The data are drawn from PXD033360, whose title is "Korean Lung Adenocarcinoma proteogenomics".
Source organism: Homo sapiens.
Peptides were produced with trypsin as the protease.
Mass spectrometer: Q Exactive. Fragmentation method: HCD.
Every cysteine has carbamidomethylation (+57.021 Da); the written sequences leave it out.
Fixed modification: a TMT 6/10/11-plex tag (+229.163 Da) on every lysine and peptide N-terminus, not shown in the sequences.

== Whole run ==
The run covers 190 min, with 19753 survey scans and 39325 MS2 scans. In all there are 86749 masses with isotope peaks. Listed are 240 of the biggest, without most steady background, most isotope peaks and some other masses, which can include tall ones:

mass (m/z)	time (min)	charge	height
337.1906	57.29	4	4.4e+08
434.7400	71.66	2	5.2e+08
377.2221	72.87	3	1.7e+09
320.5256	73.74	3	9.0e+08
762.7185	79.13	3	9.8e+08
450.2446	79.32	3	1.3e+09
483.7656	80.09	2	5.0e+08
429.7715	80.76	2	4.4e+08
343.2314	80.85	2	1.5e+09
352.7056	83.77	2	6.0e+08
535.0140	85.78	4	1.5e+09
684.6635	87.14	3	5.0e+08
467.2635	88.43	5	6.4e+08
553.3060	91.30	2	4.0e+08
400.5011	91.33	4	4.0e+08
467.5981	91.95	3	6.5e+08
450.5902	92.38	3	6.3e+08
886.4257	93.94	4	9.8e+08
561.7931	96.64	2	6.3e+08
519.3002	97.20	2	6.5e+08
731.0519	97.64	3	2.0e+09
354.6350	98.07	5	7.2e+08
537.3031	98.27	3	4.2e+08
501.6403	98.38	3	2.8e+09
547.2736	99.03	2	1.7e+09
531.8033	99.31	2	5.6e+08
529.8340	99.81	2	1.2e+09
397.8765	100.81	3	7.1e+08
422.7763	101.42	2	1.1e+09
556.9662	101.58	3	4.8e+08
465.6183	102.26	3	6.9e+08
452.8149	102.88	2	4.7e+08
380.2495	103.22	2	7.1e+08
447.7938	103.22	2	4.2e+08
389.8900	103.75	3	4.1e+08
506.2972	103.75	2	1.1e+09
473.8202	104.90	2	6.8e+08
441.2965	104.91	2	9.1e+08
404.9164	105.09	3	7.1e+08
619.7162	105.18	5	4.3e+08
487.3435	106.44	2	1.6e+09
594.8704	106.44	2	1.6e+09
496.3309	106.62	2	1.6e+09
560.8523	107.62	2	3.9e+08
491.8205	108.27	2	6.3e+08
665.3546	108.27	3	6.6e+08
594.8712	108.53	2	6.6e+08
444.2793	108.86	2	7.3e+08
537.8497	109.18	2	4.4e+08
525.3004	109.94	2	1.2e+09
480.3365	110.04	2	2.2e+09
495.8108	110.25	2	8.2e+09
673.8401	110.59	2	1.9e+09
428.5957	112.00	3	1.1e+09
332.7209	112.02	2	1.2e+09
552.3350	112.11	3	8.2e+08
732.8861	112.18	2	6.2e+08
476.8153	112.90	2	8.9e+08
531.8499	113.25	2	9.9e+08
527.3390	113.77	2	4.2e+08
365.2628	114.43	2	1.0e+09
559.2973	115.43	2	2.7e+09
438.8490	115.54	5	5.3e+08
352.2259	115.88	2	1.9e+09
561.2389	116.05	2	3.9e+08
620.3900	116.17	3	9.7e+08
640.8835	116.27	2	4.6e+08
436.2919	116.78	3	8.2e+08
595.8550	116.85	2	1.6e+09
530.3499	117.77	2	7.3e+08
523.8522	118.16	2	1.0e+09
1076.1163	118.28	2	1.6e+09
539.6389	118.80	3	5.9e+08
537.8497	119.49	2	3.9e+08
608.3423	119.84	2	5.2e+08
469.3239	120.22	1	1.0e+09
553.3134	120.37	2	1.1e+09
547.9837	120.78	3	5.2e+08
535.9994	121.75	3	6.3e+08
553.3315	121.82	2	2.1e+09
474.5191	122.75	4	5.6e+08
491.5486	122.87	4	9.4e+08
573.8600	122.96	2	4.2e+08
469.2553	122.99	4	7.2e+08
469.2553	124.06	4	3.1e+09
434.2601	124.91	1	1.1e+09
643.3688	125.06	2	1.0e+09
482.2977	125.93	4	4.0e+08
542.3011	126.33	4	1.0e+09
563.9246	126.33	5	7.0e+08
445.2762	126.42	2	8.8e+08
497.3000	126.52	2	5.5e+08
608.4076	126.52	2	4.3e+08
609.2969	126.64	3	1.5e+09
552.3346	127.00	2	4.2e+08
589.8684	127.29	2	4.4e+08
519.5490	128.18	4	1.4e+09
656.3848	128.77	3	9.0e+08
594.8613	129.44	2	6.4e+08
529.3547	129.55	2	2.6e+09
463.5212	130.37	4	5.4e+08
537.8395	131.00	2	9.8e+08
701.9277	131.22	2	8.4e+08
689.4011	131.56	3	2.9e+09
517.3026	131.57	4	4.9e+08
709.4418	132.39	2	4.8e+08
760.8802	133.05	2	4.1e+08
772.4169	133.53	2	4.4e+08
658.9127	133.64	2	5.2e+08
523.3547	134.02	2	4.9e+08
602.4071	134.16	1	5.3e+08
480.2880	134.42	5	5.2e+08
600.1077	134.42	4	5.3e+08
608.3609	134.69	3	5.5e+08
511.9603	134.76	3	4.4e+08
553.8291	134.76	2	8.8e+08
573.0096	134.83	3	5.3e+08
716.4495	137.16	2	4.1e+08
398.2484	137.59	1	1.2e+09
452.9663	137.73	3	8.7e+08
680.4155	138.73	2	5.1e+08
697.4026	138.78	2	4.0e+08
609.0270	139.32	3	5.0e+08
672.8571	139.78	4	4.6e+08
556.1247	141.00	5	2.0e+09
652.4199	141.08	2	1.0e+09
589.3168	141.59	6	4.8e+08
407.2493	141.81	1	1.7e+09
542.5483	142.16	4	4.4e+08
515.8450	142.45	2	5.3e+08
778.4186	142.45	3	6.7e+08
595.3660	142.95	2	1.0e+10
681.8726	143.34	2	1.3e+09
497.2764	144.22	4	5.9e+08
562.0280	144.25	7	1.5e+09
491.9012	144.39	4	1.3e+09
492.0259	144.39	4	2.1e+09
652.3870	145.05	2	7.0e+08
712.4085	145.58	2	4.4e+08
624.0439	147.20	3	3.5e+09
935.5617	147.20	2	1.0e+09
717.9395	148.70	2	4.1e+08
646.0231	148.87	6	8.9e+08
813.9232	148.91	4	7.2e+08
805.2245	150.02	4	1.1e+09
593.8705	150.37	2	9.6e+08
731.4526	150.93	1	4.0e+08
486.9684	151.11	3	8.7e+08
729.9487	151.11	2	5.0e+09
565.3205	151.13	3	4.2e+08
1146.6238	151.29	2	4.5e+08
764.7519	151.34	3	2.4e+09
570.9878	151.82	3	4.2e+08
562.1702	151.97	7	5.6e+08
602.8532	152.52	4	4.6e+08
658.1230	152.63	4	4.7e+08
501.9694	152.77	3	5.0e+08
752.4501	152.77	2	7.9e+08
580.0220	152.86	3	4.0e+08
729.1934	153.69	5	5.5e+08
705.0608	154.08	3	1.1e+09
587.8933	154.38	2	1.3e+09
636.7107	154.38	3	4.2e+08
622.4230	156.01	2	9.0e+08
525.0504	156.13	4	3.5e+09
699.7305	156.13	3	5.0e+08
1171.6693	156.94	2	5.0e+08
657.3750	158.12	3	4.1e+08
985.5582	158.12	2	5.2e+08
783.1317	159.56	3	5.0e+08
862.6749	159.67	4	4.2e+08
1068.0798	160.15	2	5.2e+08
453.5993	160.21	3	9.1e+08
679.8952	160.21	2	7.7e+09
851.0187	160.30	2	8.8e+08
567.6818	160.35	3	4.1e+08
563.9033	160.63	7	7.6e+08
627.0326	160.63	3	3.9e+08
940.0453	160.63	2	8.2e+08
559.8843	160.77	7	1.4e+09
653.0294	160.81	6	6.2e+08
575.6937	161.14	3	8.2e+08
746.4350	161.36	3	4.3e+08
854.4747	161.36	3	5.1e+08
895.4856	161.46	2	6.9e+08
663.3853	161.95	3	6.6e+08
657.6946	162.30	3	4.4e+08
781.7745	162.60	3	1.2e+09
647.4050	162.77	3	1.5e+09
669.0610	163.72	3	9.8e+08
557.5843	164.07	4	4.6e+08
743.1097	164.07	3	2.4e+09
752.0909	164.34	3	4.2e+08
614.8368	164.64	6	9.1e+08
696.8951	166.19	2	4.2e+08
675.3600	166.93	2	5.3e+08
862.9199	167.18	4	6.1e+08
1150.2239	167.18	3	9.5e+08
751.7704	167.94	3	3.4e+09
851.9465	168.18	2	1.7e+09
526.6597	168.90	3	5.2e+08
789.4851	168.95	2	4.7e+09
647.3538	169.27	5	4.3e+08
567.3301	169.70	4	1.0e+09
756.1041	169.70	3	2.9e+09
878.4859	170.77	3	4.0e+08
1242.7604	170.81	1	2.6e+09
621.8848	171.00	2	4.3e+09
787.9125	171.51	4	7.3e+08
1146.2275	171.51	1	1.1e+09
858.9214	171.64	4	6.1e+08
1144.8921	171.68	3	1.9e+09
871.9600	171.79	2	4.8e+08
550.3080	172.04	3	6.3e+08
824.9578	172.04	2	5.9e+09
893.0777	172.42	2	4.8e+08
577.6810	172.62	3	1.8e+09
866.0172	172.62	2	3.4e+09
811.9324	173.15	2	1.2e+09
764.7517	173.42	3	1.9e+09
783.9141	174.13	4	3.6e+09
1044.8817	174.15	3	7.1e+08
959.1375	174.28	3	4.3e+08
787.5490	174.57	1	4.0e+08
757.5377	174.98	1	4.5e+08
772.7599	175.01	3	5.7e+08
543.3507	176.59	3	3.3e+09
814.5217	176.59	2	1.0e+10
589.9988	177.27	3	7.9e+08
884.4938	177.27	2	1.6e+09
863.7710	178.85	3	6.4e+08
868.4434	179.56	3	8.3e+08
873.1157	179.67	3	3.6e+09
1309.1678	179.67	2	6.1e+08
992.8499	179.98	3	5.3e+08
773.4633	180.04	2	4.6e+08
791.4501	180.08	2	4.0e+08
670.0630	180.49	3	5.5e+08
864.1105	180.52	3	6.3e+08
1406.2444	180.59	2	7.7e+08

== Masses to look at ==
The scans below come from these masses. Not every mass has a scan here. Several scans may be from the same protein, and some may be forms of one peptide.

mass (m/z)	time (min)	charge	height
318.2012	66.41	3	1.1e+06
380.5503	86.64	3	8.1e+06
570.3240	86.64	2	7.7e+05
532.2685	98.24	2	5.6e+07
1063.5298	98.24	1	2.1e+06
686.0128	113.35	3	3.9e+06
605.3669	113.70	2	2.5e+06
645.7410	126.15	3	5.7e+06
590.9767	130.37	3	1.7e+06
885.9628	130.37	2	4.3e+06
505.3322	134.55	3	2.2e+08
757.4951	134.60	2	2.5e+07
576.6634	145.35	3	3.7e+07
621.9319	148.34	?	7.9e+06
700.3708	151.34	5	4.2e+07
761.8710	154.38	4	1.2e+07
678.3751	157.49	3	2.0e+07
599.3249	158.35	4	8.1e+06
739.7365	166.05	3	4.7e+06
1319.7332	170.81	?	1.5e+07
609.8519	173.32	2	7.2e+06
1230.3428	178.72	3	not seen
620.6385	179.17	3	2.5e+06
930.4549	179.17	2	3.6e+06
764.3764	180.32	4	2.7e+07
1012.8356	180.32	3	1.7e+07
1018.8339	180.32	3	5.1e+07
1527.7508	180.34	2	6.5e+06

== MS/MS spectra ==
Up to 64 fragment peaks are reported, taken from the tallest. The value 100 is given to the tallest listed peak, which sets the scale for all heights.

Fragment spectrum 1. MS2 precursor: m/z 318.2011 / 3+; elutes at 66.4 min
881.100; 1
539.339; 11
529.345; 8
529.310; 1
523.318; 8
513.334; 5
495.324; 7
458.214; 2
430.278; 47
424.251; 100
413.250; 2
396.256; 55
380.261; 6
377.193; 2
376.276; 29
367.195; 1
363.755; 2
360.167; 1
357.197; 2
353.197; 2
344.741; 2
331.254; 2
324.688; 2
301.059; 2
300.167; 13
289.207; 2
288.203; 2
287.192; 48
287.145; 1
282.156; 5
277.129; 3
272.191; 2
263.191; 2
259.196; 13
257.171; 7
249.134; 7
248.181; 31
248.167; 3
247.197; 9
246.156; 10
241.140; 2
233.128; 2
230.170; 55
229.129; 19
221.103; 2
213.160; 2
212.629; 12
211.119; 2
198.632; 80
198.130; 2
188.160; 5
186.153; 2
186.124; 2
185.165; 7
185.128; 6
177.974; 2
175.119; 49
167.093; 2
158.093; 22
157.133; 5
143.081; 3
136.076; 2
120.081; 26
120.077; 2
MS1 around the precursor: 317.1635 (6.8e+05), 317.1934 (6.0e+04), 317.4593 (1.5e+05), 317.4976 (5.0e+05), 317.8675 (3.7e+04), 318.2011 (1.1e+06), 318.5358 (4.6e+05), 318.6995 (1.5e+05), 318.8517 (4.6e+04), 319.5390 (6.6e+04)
Ion assignments: 143.081 int(AA); 157.133 int(IA-28); 158.093 y1-17; 175.119 y1; 185.128 int(IA); 185.165 int(VI-28); 212.629 b2(2+); 213.160 int(VI); 229.129 y2-17; 230.170 whole tag; 246.156 y2; 259.196 a1; 287.192 b1; 300.167 y3-17; 396.256 a2; 413.250 y4-17; 424.251 b2; 430.278 y4; 495.324 a3; 523.318 b3; 529.345 y5
Ranked matches:
  GHVIAAR (prob. 90%)
From: Acetyl-CoA carboxylase 1 (ACACA, Q13085) (or a close relative)

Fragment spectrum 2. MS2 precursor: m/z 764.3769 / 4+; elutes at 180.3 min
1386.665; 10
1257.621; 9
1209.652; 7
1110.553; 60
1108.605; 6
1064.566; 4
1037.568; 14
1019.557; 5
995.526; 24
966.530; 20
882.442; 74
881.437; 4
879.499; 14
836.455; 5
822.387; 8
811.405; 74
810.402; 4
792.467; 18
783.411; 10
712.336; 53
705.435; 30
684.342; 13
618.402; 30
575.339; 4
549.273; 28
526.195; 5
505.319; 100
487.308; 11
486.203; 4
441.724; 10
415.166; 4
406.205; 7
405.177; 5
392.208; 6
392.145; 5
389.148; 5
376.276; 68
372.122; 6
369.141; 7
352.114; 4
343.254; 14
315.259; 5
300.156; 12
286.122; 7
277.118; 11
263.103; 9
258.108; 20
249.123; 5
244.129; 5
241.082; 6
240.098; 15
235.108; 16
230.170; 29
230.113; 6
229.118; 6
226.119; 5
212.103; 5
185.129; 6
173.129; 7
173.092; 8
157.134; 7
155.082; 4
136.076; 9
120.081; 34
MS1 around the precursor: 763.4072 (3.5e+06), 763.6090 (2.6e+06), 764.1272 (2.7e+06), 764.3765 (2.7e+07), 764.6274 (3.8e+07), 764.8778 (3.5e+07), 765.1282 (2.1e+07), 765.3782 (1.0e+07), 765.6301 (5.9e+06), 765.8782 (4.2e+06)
Ion assignments: 120.081 imm(F); 136.076 imm(Y); 212.103 int(AAS-18); 230.113 int(AAS); 230.170 whole tag; 300.156 int(ALD); 315.259 a1; 343.254 b1; 376.276 y1; 392.145 int(DFE); 405.177 int(FEQ); 487.308 y2-18; 505.319 y2; 618.402 y3; 705.435 y4; 792.467 y5; 836.455 b5; 879.499 y6; 966.530 y7; 1019.557 y8-18; 1037.568 y8; 1064.566 b7; 1108.605 y9
Ranked matches:
  LCYVALDFEQEM(+15.99)AMAASSSSLEK (prob. 55%)
  LCYVALDFEQEMAM(+15.99)AASSSSLEK (prob. 40%)
From: POTE ankyrin domain family member I (POTEI, P0CG38)

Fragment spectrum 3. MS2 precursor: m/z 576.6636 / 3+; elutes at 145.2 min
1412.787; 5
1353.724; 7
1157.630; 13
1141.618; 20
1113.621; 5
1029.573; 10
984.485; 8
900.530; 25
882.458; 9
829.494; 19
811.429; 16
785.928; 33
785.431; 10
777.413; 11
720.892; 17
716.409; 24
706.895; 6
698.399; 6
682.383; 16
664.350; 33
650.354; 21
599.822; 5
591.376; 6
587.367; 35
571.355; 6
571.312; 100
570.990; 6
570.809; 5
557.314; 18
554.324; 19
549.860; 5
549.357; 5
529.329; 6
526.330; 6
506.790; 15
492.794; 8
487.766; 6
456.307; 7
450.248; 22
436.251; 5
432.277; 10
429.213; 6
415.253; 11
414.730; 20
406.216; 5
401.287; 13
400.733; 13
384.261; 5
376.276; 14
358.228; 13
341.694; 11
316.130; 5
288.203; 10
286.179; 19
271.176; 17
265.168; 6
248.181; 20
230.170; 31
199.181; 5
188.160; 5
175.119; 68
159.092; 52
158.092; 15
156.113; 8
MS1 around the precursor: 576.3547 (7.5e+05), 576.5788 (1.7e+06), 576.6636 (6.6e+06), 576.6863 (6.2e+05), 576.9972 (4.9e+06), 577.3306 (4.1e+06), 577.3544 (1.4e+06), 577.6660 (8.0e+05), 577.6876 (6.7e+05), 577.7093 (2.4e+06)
Ion assignments: 158.092 y1-17; 159.092 imm(W); 175.119 y1; 230.170 whole tag; 271.176 y2-17; 286.179 b3(2+); 288.203 y2; 316.130 int(EW); 341.694 b4-17(2+); 358.228 b1; 384.261 y3-17; 401.287 y3; 406.216 b5-17(2+); 414.730 b5(2+); 415.253 b2; 429.213 int(LEW); 450.248 b6(2+); 506.790 b7(2+); 554.324 b3-17; 570.809 y9-17(2+); 570.990 parent-17(3+); 571.312 b8(2+); 571.355 b3; 587.367 y4; 664.350 b9(2+); 682.383 b4-17; 698.399 y5-18; 716.409 y5; 720.892 b10(2+); 811.429 b5-17; 829.494 y6; 882.458 b6-17; 900.530 y7; 1029.573 y8; 1113.621 a8; 1141.618 b8; 1157.630 y9; 1353.724 y11-17
Ranked matches:
  QGRQEALEWLIR (prob. 99%)
From: Xaa-Pro aminopeptidase 1 (XPNPEP1, Q9NQW7)

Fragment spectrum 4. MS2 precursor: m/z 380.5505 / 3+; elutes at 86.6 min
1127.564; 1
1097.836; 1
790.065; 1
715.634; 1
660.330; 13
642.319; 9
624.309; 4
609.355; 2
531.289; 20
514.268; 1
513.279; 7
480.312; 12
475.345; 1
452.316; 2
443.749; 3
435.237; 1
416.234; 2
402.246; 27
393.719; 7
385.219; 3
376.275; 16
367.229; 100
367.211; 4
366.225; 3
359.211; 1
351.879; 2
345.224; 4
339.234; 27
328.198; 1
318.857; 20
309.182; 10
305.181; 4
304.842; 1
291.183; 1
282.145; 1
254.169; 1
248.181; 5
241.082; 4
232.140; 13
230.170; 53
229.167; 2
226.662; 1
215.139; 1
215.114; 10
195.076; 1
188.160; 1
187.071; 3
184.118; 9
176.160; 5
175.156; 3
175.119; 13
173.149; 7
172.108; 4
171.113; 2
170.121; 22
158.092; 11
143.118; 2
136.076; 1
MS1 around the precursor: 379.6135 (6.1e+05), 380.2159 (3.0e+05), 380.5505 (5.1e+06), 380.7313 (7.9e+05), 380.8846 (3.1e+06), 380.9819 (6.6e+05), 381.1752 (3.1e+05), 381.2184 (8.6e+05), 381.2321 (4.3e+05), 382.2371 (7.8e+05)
Ion assignments: 143.118 int(GL-28); 158.092 y1-17; 171.113 int(GL); 175.119 y1; 184.118 b1(2+); 187.071 int(EG); 215.114 y2-17; 230.170 whole tag; 232.140 y2; 305.181 b3(2+); 328.198 y3-17; 339.234 a1; 345.224 y3; 367.229 b1; 385.219 y4-17; 402.246 y4; 452.316 a2; 480.312 b2; 513.279 y5-18; 531.289 y5; 609.355 b3; 642.319 y6-18; 660.330 y6
Ranked matches:
  HIEEGLGR (prob. 99%)
From: Mitofusin-2 (MFN2, O95140)

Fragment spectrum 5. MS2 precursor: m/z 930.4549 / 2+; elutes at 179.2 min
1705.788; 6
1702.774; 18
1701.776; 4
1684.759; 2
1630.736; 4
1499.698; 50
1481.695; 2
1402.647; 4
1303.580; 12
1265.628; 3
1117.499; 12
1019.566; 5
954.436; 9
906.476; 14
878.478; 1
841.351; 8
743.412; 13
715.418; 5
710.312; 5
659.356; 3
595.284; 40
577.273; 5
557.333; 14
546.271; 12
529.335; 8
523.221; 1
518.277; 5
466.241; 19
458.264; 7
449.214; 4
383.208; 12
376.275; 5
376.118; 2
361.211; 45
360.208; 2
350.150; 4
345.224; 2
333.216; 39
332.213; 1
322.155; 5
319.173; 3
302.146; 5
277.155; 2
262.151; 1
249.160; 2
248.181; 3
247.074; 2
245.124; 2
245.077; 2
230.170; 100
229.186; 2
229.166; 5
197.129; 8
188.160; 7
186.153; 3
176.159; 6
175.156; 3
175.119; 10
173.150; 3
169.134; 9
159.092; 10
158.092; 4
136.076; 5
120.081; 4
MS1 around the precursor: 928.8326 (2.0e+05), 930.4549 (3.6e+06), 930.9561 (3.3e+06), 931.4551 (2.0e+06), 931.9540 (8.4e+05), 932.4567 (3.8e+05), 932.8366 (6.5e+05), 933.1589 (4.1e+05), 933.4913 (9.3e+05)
Ion assignments: 120.081 imm(F); 136.076 imm(Y); 158.092 y1-17; 159.092 imm(W); 169.134 int(PV-28); 175.119 y1; 197.129 int(PV); 230.170 whole tag; 245.077 int(DE); 245.124 y2-17; 247.074 int(MD); 249.160 int(YI-28); 262.151 y2; 277.155 int(YI); 302.146 y3-17; 319.173 y3; 322.155 int(WY-28); 333.216 a1; 350.150 int(WY); 361.211 b1; 376.118 int(MDE); 383.208 int(PVW); 449.214 y4-17; 458.264 b2; 466.241 y4; 523.221 int(YIMD); 529.335 a3; 546.271 int(PVWY); 557.333 b3; 577.273 y5-18; 595.284 y5; 659.356 int(PVWYI); 710.312 y6; 715.418 a4; 743.412 b4; 841.351 y7; 878.478 a5; 906.476 b5; 954.436 y8; 1019.566 b6; 1117.499 y9; 1265.628 b8; 1303.580 y10; 1402.647 y11; 1481.695 y12-18; 1499.698 y12
Ranked matches:
  MPVWYIMDEFGSR (prob. 99%)
From: Tubulin--tyrosine ligase-like protein 12 (TTLL12, Q14166)

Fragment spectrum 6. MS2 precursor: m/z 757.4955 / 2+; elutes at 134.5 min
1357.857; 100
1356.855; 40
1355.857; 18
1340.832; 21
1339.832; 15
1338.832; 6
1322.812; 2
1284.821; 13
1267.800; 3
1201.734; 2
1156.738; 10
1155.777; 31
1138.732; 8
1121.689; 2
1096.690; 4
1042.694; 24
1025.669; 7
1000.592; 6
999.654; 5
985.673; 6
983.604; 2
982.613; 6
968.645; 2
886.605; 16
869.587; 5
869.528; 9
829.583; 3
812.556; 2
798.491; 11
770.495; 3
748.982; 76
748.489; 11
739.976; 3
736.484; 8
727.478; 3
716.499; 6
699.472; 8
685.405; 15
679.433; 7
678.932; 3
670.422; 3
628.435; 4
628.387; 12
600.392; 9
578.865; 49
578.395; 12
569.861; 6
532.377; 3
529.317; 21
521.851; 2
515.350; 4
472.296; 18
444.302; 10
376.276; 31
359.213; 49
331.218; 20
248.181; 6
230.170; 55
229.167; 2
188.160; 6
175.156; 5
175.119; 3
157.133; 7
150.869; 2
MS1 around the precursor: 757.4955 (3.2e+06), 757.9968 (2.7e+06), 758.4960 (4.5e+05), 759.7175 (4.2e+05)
Ion assignments: 230.170 whole tag; 331.218 a1; 359.213 b1; 376.276 y1; 444.302 a2; 472.296 b2; 515.350 y2-17; 521.851 y8(2+); 529.317 b3; 532.377 y2; 569.861 b9(2+); 578.395 y9(2+); 600.392 a4; 628.387 b4; 628.435 y3-17; 685.405 b5; 699.472 y4-17; 716.499 y4; 748.489 parent-18(2+); 748.982 parent-17(2+); 770.495 a6; 798.491 b6; 812.556 y5-17; 829.583 y5; 869.528 b7; 886.605 y6; 968.645 y7-17; 982.613 b8; 985.673 y7; 1025.669 y8-17; 1042.694 y8; 1121.689 b9-17; 1155.777 y9
Ranked matches:
  ELGVGIALRK (prob. 99%)
From: Fatty acid-binding protein 5 (FABP5, Q01469)

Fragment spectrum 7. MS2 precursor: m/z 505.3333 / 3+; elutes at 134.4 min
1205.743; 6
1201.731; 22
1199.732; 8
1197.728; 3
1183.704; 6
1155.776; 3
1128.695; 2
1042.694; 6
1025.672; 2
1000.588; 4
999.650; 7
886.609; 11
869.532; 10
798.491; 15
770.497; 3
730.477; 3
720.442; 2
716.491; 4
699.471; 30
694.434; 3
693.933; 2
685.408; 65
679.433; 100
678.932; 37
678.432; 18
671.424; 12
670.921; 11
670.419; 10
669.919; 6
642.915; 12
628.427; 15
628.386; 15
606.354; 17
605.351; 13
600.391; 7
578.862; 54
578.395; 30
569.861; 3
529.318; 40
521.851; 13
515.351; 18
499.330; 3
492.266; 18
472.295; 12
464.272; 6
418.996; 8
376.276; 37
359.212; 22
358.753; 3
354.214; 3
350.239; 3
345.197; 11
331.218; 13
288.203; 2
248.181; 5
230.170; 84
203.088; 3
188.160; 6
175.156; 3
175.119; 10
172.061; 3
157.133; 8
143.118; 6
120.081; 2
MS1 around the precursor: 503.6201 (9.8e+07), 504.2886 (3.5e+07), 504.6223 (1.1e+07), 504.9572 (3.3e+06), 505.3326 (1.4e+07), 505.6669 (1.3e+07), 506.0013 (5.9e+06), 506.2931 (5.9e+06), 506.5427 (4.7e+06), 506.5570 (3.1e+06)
Same neutral mass as scan 6, in a different charge state and at about the same time. The peaks in common include scan 6's b7, b9(2+), y1, y6, y8, y8(2+), y9 and y9(2+).
Ion assignments: 230.170 whole tag; 331.218 a1; 350.239 y4-17(2+); 358.753 y4(2+); 359.212 b1; 376.276 y1; 472.295 b2; 499.330 parent-18(3+); 515.351 y2-17; 521.851 y8(2+); 529.318 b3; 569.861 b9(2+); 578.395 y9(2+); 600.391 a4; 628.386 b4; 685.408 b5; 699.471 y4-17; 770.497 a6; 798.491 b6; 869.532 b7; 886.609 y6; 1025.672 y8-17; 1042.694 y8; 1155.776 y9
Ranked matches:
  ELGVGIALRK (prob. 99%)
From: Fatty acid-binding protein 5 (FABP5, Q01469)

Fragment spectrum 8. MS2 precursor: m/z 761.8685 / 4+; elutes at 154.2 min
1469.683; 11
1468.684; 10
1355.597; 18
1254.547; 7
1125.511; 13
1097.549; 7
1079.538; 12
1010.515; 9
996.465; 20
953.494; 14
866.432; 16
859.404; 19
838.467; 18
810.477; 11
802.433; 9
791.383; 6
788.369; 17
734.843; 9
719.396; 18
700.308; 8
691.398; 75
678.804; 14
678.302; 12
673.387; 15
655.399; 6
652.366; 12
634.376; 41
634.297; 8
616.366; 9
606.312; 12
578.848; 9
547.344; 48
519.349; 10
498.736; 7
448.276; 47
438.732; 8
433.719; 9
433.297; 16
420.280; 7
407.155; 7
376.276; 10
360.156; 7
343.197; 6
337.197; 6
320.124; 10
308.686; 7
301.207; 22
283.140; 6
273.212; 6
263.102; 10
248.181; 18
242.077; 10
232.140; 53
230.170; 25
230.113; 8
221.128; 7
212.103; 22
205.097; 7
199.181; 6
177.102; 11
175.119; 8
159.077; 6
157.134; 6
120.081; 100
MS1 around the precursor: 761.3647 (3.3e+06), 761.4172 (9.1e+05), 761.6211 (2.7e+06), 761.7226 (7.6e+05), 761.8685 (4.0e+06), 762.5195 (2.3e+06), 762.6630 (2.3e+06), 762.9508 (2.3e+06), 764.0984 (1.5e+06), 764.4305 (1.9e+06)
Ion assignments: 120.081 imm(F); 159.077 int(SA); 175.119 y1; 177.102 int(GF-28); 205.097 int(GF); 212.103 int(AGT-18); 230.113 int(AGT); 230.170 whole tag; 232.140 y2; 263.102 int(FD); 273.212 a1; 301.207 b1; 320.124 int(GFD); 343.197 int(GTAI); 407.155 int(SGFD); 420.280 a2; 448.276 b2; 519.349 a3; 547.344 b3; 616.366 b4-18; 634.297 y5; 634.376 b4; 673.387 b5-18; 691.398 b5; 788.369 y7-64; 838.467 b6; 859.404 y8-64; 953.494 b7; 996.465 y9-64; 1010.515 b8; 1079.538 b9-18; 1097.549 b9; 1125.511 y10-64; 1254.547 y11-64; 1355.597 y12-64; 1468.684 y13-64; 1469.683 y13-64 iso1
Ranked matches:
  AFVSGFDGSAGTAIITEEHAAM(+15.99)WTDGR picked at isotope +2 (prob. 90%)
From: Xaa-Pro aminopeptidase 1 (XPNPEP1, Q9NQW7)

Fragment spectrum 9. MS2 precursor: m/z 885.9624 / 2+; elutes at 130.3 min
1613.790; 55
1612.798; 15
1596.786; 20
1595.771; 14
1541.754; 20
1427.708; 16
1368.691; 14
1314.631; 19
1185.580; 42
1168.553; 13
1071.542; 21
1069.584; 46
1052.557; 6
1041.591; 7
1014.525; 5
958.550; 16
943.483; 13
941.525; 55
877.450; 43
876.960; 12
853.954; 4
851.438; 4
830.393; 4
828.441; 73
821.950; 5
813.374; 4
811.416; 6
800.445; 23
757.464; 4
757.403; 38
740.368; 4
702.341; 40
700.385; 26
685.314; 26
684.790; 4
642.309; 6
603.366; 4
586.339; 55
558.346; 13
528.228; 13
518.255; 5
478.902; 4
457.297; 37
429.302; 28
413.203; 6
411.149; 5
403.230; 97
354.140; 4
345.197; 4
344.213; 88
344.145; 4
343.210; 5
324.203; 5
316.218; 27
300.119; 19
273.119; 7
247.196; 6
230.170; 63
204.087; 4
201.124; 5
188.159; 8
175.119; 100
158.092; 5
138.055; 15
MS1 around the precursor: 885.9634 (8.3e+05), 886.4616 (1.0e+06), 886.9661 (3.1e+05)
Ion assignments: 158.092 y1-17; 175.119 y1; 230.170 whole tag; 273.119 y2-17; 300.119 int(PSD); 316.218 a1; 344.145 int(DLD); 344.213 b1; 403.230 y3; 413.203 int(PSDL); 429.302 a2; 457.297 b2; 518.255 y4; 528.228 int(PSDLD); 558.346 a3; 586.339 b3; 685.314 y6-17; 700.385 b4; 702.341 y6; 757.403 b5; 800.445 a6; 811.416 b6-17; 813.374 y7-17; 828.441 b6; 830.393 y7; 876.960 parent-18(2+); 877.450 parent-17(2+); 941.525 b7; 943.483 y8; 1014.525 y9; 1041.591 a8; 1052.557 b8-17; 1069.584 b8; 1071.542 y10; 1168.553 y11-17; 1185.580 y11; 1314.631 y12; 1368.691 b11; 1427.708 y13
Ranked matches:
  NLENGALQPSDLDR (prob. 99%)
From: Serine/threonine-protein kinase 24 (STK24, Q9Y6E0)

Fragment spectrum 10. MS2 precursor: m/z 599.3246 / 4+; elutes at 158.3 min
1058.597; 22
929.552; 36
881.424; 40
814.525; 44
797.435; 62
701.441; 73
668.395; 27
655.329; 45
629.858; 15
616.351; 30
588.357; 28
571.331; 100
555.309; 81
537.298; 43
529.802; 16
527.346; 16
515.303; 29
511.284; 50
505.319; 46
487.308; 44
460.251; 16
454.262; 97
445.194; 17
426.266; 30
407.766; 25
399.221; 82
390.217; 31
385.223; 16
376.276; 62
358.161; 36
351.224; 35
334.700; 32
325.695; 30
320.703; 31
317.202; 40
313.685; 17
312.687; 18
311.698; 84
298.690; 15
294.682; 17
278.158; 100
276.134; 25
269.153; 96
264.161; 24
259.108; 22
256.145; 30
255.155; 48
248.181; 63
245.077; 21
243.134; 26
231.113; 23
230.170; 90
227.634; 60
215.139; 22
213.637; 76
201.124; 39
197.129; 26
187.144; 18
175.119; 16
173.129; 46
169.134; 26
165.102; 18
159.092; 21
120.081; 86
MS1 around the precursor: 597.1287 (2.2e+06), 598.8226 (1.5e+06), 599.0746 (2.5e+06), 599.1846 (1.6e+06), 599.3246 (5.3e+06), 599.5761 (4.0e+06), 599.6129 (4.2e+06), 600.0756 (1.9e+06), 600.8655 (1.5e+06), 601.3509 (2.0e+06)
Ion assignments: 120.081 imm(F); 173.129 int(SL-28); 187.144 int(TL-28); 197.129 int(TL-18); 201.124 int(SL); 215.139 int(TL); 227.634 b2(2+); 230.170 whole tag; 243.134 int(LE); 245.077 int(ED); 269.153 b3-18(2+); 276.134 int(FQ); 278.158 b3(2+); 317.202 b1; 325.695 b4-18(2+); 334.700 b4(2+); 358.161 int(LED); 376.276 y1; 390.217 b5-18(2+); 399.221 b5(2+); 426.266 a2; 445.194 int(SLED); 454.262 b2; 487.308 y2-18; 505.319 y2; 537.298 b3-18; 555.309 b3; 588.357 y3-64; 668.395 b4; 701.441 y4-64; 797.435 b5; 814.525 y5-64; 929.552 y6-64; 1058.597 y7-64
Ranked matches:
  SHTLEFQSLEDLIM(+15.99)EK (prob. 90%)
From: Protein LRATD2 (LRATD2, Q96KN1)

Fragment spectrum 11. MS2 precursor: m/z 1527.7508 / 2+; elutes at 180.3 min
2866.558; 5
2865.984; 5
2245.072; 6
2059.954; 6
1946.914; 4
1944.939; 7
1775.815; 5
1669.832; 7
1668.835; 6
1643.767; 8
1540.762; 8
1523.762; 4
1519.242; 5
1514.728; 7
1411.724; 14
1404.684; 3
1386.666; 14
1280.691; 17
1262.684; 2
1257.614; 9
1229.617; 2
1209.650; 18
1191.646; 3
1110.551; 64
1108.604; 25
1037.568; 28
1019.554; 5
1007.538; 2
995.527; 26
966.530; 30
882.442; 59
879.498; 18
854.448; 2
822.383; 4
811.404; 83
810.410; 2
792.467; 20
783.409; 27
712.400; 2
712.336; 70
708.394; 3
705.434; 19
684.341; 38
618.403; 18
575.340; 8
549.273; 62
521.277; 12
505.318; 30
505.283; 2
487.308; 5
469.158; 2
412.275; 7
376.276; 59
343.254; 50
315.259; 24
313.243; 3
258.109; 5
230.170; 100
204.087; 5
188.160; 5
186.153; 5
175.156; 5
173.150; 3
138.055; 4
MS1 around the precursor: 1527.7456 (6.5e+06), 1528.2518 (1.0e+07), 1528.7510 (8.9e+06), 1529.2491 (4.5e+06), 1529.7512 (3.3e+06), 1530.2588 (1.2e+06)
Ion assignments: 230.170 whole tag; 315.259 a1; 343.254 b1; 376.276 y1; 487.308 y2-18; 505.318 y2; 618.403 y3; 705.434 y4; 792.467 y5; 879.498 y6; 966.530 y7; 1019.554 y8-18; 1037.568 y8; 1108.604 y9; 1519.242 parent-17(2+)
Ranked matches:
  LCYVALDFEQEM(+15.99)AMAASSSSLEK (prob. 80%)
  LCYVALDFEQEMAM(+15.99)AASSSSLEK (prob. 10%)
From: POTE ankyrin domain family member I (POTEI, P0CG38)

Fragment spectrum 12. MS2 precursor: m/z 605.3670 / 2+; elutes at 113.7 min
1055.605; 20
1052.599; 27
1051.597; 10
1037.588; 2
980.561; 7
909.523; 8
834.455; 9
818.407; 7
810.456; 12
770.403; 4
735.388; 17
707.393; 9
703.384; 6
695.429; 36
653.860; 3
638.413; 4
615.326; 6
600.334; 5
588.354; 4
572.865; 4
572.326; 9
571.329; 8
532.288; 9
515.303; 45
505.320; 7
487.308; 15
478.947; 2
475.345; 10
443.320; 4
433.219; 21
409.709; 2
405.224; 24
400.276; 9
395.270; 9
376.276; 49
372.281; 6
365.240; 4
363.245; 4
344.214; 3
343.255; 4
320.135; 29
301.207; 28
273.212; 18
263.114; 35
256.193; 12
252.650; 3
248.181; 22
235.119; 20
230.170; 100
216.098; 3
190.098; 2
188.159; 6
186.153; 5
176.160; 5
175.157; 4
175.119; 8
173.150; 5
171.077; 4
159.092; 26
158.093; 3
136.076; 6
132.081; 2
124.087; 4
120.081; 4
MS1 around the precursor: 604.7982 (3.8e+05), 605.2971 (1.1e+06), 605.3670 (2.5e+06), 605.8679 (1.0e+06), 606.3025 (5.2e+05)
Ion assignments: 136.076 imm(Y); 230.170 whole tag; 273.212 a1; 301.207 b1; 372.281 a2; 376.276 y1; 400.276 b2; 475.345 y2; 487.308 a3; 515.303 b3; 572.326 b4; 638.413 y3; 695.429 y4; 707.393 a5; 735.388 b5; 810.456 y5; 834.455 b6; 909.523 y6
Ranked matches:
  AVDGYVK (prob. 99%)
From: Signal transducer and activator of transcription 5A (STAT5A, P42229) (or a close relative)

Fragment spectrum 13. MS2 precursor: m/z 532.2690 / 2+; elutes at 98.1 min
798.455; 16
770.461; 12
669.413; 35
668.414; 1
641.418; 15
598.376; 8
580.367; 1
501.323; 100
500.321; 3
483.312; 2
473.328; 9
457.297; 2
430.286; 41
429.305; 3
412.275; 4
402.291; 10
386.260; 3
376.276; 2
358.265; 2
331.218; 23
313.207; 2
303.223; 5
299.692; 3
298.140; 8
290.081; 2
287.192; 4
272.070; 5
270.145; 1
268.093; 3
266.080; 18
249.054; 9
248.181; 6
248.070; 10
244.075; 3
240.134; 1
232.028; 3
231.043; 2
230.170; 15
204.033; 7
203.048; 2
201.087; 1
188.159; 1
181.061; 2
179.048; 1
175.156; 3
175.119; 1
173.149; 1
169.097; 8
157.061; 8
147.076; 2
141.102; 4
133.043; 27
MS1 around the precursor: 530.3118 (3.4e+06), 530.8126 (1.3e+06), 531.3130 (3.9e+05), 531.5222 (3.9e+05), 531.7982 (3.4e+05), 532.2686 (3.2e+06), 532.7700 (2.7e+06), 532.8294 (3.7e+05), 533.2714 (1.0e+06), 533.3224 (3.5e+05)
Ion assignments: 133.043 imm(C(cam)); 141.102 int(AP-28); 169.097 int(AP); 201.087 int(AE); 230.170 whole tag; 240.134 int(APA); 248.070 y2-18; 266.080 y2; 272.070 int(EC-18); 290.081 int(EC); 298.140 int(PAE); 303.223 a1; 331.218 b1; 402.291 a2; 412.275 b2-18; 430.286 b2; 473.328 a3; 483.312 b3-18; 501.323 b3; 580.367 b4-18; 598.376 b4; 641.418 a5; 669.413 b5; 770.461 a6; 798.455 b6
Ranked matches:
  TVAPAECS (prob. 99%)
From: Immunoglobulin lambda constant 6 (IGLC6, P0CF74) (or a close relative)

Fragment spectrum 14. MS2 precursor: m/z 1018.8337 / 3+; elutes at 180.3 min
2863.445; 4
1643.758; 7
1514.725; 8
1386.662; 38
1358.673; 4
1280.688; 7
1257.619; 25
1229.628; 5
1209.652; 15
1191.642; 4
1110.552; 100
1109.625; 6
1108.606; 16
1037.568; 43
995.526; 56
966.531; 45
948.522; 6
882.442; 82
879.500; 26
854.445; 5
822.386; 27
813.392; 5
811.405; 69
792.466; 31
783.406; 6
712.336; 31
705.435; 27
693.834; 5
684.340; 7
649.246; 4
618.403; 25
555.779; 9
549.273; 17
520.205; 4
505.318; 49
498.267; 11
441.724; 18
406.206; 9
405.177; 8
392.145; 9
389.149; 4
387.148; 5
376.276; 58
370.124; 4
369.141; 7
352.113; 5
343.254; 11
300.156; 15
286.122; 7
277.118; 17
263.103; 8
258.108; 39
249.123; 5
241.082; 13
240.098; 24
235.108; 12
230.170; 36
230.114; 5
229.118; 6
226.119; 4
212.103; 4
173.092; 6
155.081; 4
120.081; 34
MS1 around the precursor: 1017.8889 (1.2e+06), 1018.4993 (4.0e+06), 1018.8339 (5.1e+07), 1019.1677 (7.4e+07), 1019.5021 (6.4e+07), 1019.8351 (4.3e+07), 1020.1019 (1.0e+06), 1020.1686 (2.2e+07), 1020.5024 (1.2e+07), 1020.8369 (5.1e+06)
Ion assignments: 120.081 imm(F); 212.103 int(AAS-18); 230.114 int(AAS); 230.170 whole tag; 300.156 int(ALD); 343.254 b1; 369.141 int(EQE-18); 376.276 y1; 387.148 int(EQE); 392.145 int(DFE); 405.177 int(FEQ); 505.318 y2; 520.205 int(DFEQ); 618.403 y3; 705.435 y4; 792.466 y5; 879.500 y6; 948.522 y7-18; 966.531 y7; 1037.568 y8; 1108.606 y9
Ranked matches:
  LCYVALDFEQEM(+15.99)AMAASSSSLEK (prob. 50%)
  LCYVALDFEQEMAM(+15.99)AASSSSLEK (prob. 40%)
From: POTE ankyrin domain family member I (POTEI, P0CG38)

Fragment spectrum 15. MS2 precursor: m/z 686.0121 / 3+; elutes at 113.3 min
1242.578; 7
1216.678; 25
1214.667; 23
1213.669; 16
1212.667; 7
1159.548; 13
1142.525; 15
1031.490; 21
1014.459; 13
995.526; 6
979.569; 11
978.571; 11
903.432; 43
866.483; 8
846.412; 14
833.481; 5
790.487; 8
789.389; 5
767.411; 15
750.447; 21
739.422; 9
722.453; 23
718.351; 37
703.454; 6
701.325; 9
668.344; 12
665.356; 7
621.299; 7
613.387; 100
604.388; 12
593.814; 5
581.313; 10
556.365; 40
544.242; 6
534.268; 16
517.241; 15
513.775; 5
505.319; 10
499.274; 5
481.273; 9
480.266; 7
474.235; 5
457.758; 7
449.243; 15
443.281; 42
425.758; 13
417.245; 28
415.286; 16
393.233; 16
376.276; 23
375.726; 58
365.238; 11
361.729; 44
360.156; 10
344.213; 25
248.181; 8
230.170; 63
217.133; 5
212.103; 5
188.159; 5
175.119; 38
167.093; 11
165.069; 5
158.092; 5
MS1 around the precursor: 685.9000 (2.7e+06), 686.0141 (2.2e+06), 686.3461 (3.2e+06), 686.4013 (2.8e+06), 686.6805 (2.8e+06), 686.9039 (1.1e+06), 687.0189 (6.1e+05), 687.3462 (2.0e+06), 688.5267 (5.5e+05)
Ion assignments: 158.092 y1-17; 175.119 y1; 230.170 whole tag; 344.213 b1; 360.156 int(PFD); 375.726 b5(2+); 415.286 a2; 443.281 b2; 449.243 b6(2+); 517.241 y4-17; 534.268 y4; 544.242 int(PSPFD); 556.365 b3; 613.387 b4; 621.299 y5; 701.325 y6-17; 718.351 y6; 722.453 a5; 750.447 b5; 789.389 y7; 833.481 b6-64; 846.412 y8; 903.432 y9; 1014.459 y10-17; 1031.490 y10; 1142.525 y11-17; 1159.548 y11; 1242.578 y12-64
Ranked matches:
  NVLGHM(+15.99)QQGGAPSPFDR (prob. 99%)
From: ATP-dependent 6-phosphofructokinase, platelet type (PFKP, Q01813)

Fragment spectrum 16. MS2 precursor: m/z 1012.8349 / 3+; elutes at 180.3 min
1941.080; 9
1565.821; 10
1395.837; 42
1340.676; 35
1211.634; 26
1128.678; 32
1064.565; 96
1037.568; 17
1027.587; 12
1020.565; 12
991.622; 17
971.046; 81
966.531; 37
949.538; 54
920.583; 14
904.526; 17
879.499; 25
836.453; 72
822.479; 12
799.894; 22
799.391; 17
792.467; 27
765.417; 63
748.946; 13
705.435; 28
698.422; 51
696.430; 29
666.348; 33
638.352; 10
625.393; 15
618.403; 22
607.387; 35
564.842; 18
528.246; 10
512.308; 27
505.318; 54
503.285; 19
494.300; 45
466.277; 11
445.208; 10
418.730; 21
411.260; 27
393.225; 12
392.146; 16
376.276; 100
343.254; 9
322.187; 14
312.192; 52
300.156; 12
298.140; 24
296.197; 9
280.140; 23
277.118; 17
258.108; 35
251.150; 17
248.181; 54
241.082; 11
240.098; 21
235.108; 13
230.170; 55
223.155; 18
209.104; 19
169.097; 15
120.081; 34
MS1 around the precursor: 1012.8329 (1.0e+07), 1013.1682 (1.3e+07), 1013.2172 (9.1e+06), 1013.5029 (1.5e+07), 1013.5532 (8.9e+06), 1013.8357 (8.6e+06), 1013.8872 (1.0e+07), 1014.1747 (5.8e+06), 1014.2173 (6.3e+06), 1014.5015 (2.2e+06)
Ion assignments: no assignments
Ranked matches: not identified

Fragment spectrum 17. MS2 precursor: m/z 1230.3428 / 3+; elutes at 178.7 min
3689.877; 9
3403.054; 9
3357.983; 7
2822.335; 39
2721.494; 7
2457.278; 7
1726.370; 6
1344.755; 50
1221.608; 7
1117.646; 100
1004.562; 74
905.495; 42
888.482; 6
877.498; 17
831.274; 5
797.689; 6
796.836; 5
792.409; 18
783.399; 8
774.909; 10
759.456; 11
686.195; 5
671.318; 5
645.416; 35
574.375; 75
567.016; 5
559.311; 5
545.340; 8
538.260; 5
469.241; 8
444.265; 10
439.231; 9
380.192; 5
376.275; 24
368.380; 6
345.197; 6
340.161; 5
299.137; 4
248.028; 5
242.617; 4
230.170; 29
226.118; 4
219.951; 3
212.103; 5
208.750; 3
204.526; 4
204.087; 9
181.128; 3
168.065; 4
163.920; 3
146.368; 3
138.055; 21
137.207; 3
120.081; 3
Ion assignments: 120.081 imm(F); 212.103 int(PGG); 226.118 int(PAG); 230.170 whole tag; 299.137 int(PGGS); 340.161 int(PAGN); 345.197 b1; 376.275 y1; 439.231 int(PAGNV); 444.265 b2; 469.241 int(PGGSVA); 574.375 y3; 645.416 y4; 759.456 y5; 792.409 b6; 877.498 a7; 905.495 b7; 1004.562 b8; 1117.646 b9; 1344.755 y11
Ranked matches:
  DVGFGSLVIPGGSVASNLATSALPAGNVFNAPTK picked at isotope +2 (prob. 75%)
  DVGFGSLVIPGGSVASN(+0.98)LATSALPAGNVFNAPTK picked at isotope +1 (prob. 10%)
From: SR-related and CTD-associated factor 8 (SCAF8, Q9UPN6)

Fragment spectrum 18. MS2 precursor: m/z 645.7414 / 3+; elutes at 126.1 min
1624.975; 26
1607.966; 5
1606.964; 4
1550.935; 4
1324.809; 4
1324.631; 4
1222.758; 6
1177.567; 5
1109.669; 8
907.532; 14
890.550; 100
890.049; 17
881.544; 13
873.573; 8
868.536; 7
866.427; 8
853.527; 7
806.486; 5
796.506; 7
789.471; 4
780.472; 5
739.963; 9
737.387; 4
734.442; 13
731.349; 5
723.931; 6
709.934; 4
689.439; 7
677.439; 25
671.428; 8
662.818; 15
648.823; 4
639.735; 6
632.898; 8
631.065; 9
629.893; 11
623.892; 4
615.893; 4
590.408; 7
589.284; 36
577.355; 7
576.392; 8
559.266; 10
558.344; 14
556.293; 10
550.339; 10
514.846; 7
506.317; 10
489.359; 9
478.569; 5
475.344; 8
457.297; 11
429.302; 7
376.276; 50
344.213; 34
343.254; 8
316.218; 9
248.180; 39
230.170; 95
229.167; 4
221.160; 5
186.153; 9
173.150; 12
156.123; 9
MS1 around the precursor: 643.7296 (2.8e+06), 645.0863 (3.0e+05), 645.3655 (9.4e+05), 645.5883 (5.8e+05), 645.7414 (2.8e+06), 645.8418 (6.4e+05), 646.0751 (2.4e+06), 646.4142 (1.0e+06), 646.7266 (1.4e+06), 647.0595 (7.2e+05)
Ion assignments: 230.170 whole tag; 316.218 a1; 344.213 b1; 376.276 y1; 429.302 a2; 457.297 b2; 489.359 y2; 514.846 b5(2+); 558.344 b3; 590.408 y3; 623.892 y7-18(2+); 629.893 b7(2+); 632.898 y7(2+); 639.735 parent-18(3+); 671.428 b4; 677.439 y4; 689.439 y8(2+); 723.931 b9(2+); 739.963 y9(2+); 780.472 b10(2+); 796.506 y10(2+); 806.486 y5; 907.532 y6
Ranked matches:
  NLTIKTESTLK (prob. 99%)
From: Fatty acid-binding protein 5 (FABP5, Q01469) (or a close relative)

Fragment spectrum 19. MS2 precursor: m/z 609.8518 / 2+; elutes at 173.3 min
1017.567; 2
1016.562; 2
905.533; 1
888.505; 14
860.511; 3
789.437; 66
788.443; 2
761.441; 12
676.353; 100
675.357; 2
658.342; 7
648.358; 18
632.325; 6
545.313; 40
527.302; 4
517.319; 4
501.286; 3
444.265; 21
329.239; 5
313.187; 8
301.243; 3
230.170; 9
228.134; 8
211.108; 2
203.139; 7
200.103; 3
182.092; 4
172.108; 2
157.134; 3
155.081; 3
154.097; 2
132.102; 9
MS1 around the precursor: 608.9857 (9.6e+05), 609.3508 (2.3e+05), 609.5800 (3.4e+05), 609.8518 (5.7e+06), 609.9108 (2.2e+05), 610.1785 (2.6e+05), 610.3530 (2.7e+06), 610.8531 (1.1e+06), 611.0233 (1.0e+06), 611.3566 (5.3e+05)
Ion assignments: 132.102 y1; 172.108 int(QA-28); 200.103 int(QA); 203.139 y2; 228.134 int(VQ); 230.170 whole tag; 301.243 a1; 313.187 y3-18; 329.239 b1; 444.265 b2; 517.319 a3; 527.302 b3-18; 545.313 b3; 648.358 a4; 658.342 b4-18; 676.353 b4; 761.441 a5; 789.437 b5; 860.511 a6; 888.505 b6; 1016.562 b7; 1017.567 b7 iso1
Ranked matches:
  VDTMIVQAI (prob. 99%)
From: Nucleolar protein 58 (NOP58, Q9Y2X3)

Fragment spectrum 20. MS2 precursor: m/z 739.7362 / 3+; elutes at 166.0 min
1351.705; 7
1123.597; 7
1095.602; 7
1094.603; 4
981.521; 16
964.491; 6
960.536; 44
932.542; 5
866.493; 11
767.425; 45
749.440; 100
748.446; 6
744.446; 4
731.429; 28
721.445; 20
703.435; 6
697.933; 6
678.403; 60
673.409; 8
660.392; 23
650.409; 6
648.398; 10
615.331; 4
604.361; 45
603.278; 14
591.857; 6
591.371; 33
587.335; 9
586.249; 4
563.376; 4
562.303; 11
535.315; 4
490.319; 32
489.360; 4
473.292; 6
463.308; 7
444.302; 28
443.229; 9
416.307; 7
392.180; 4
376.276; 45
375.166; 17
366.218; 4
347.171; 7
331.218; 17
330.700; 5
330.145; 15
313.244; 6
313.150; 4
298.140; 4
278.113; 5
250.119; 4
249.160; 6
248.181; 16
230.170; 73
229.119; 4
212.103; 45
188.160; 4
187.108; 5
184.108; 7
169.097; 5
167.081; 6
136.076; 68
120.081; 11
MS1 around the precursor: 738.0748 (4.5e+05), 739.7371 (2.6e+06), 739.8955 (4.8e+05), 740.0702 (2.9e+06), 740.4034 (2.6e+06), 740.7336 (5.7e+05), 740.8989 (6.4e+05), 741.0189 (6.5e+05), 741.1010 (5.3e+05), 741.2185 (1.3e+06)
Ion assignments: 120.081 imm(F); 136.076 imm(Y); 169.097 int(AP); 184.108 int(PN-28); 212.103 int(PN); 229.119 int(LD); 230.170 whole tag; 250.119 int(NY-28); 278.113 int(NY); 331.218 b1; 375.166 int(PNY); 376.276 y1; 392.180 int(YLD); 416.307 a2; 444.302 b2; 473.292 y2-17; 490.319 y2; 563.376 a3; 587.335 y3-17; 591.371 b3; 603.278 int(PNYLD); 604.361 y3; 650.409 a4; 660.392 b4-18; 678.403 b4; 721.445 a5; 731.429 b5-18; 749.440 b5; 767.425 y4; 866.493 y5; 932.542 a7; 960.536 b7; 964.491 y6-17; 981.521 y6; 1094.603 y7; 1095.602 a8; 1123.597 b8; 1351.705 b10
Ranked matches:
  TIFSAPNYLDVYNNK (prob. 99%)
From: Protein phosphatase 3 catalytic subunit alpha (PPP3CA, Q08209) (or a close relative)

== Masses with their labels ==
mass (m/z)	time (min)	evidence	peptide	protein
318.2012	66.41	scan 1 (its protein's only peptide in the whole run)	GHVIAAR	ACACA (or a close relative) (rests on one peptide)
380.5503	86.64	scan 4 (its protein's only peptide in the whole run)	HIEEGLGR	MFN2 (rests on one peptide)
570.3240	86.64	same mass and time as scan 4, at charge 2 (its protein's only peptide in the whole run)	HIEEGLGR	MFN2 (rests on one peptide)
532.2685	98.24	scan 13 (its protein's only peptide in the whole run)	TVAPAECS	IGLC6 (or a close relative) (rests on one peptide)
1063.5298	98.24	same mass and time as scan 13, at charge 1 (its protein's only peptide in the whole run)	TVAPAECS	IGLC6 (or a close relative) (rests on one peptide)
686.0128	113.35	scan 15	NVLGHM(+15.99)QQGGAPSPFDR	PFKP
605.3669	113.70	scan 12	AVDGYVK	STAT5A (or a close relative)
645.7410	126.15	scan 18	NLTIKTESTLK	FABP5 (or a close relative)
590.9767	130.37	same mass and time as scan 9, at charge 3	NLENGALQPSDLDR	STK24
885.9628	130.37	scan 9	NLENGALQPSDLDR	STK24
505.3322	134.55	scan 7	ELGVGIALRK	FABP5
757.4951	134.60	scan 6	ELGVGIALRK	FABP5
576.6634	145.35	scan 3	QGRQEALEWLIR	XPNPEP1
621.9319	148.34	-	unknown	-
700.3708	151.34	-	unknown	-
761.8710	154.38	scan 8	AFVSGFDGSAGTAIITEEHAAM(+15.99)WTDGR picked at isotope +2	XPNPEP1
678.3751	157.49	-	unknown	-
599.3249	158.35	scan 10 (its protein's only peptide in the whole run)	SHTLEFQSLEDLIM(+15.99)EK	LRATD2 (rests on one peptide)
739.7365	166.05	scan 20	TIFSAPNYLDVYNNK	PPP3CA (or a close relative)
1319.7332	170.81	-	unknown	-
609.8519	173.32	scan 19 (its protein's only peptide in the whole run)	VDTMIVQAI	NOP58 (rests on one peptide)
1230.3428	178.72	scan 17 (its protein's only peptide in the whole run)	DVGFGSLVIPGGSVASNLATSALPAGNVFNAPTK picked at isotope +2 (uncertain)	SCAF8 (rests on one peptide)
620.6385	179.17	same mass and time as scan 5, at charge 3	MPVWYIMDEFGSR	TTLL12
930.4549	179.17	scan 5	MPVWYIMDEFGSR	TTLL12
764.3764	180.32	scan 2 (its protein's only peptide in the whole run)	LCYVALDFEQEM(+15.99)AMAASSSSLEK (site uncertain)	POTEI (rests on one peptide)
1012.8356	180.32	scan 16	unknown	-
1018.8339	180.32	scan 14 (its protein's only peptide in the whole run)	LCYVALDFEQEM(+15.99)AMAASSSSLEK (site uncertain)	POTEI (rests on one peptide)
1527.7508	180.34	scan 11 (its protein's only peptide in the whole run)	LCYVALDFEQEM(+15.99)AMAASSSSLEK (site uncertain)	POTEI (rests on one peptide)

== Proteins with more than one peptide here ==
- Scans 3 and 8: 2 peptides of Xaa-Pro aminopeptidase 1 (XPNPEP1, Q9NQW7). These scans cover residues 51-77 and 603-614 of its 623 residues.
- Scans 6, 7 and 18: 2 peptides of Fatty acid-binding protein 5 (FABP5, Q01469). These scans cover residues 25-34 and 51-61 of its 135 residues. 1 of the peptides could also come from a close relative.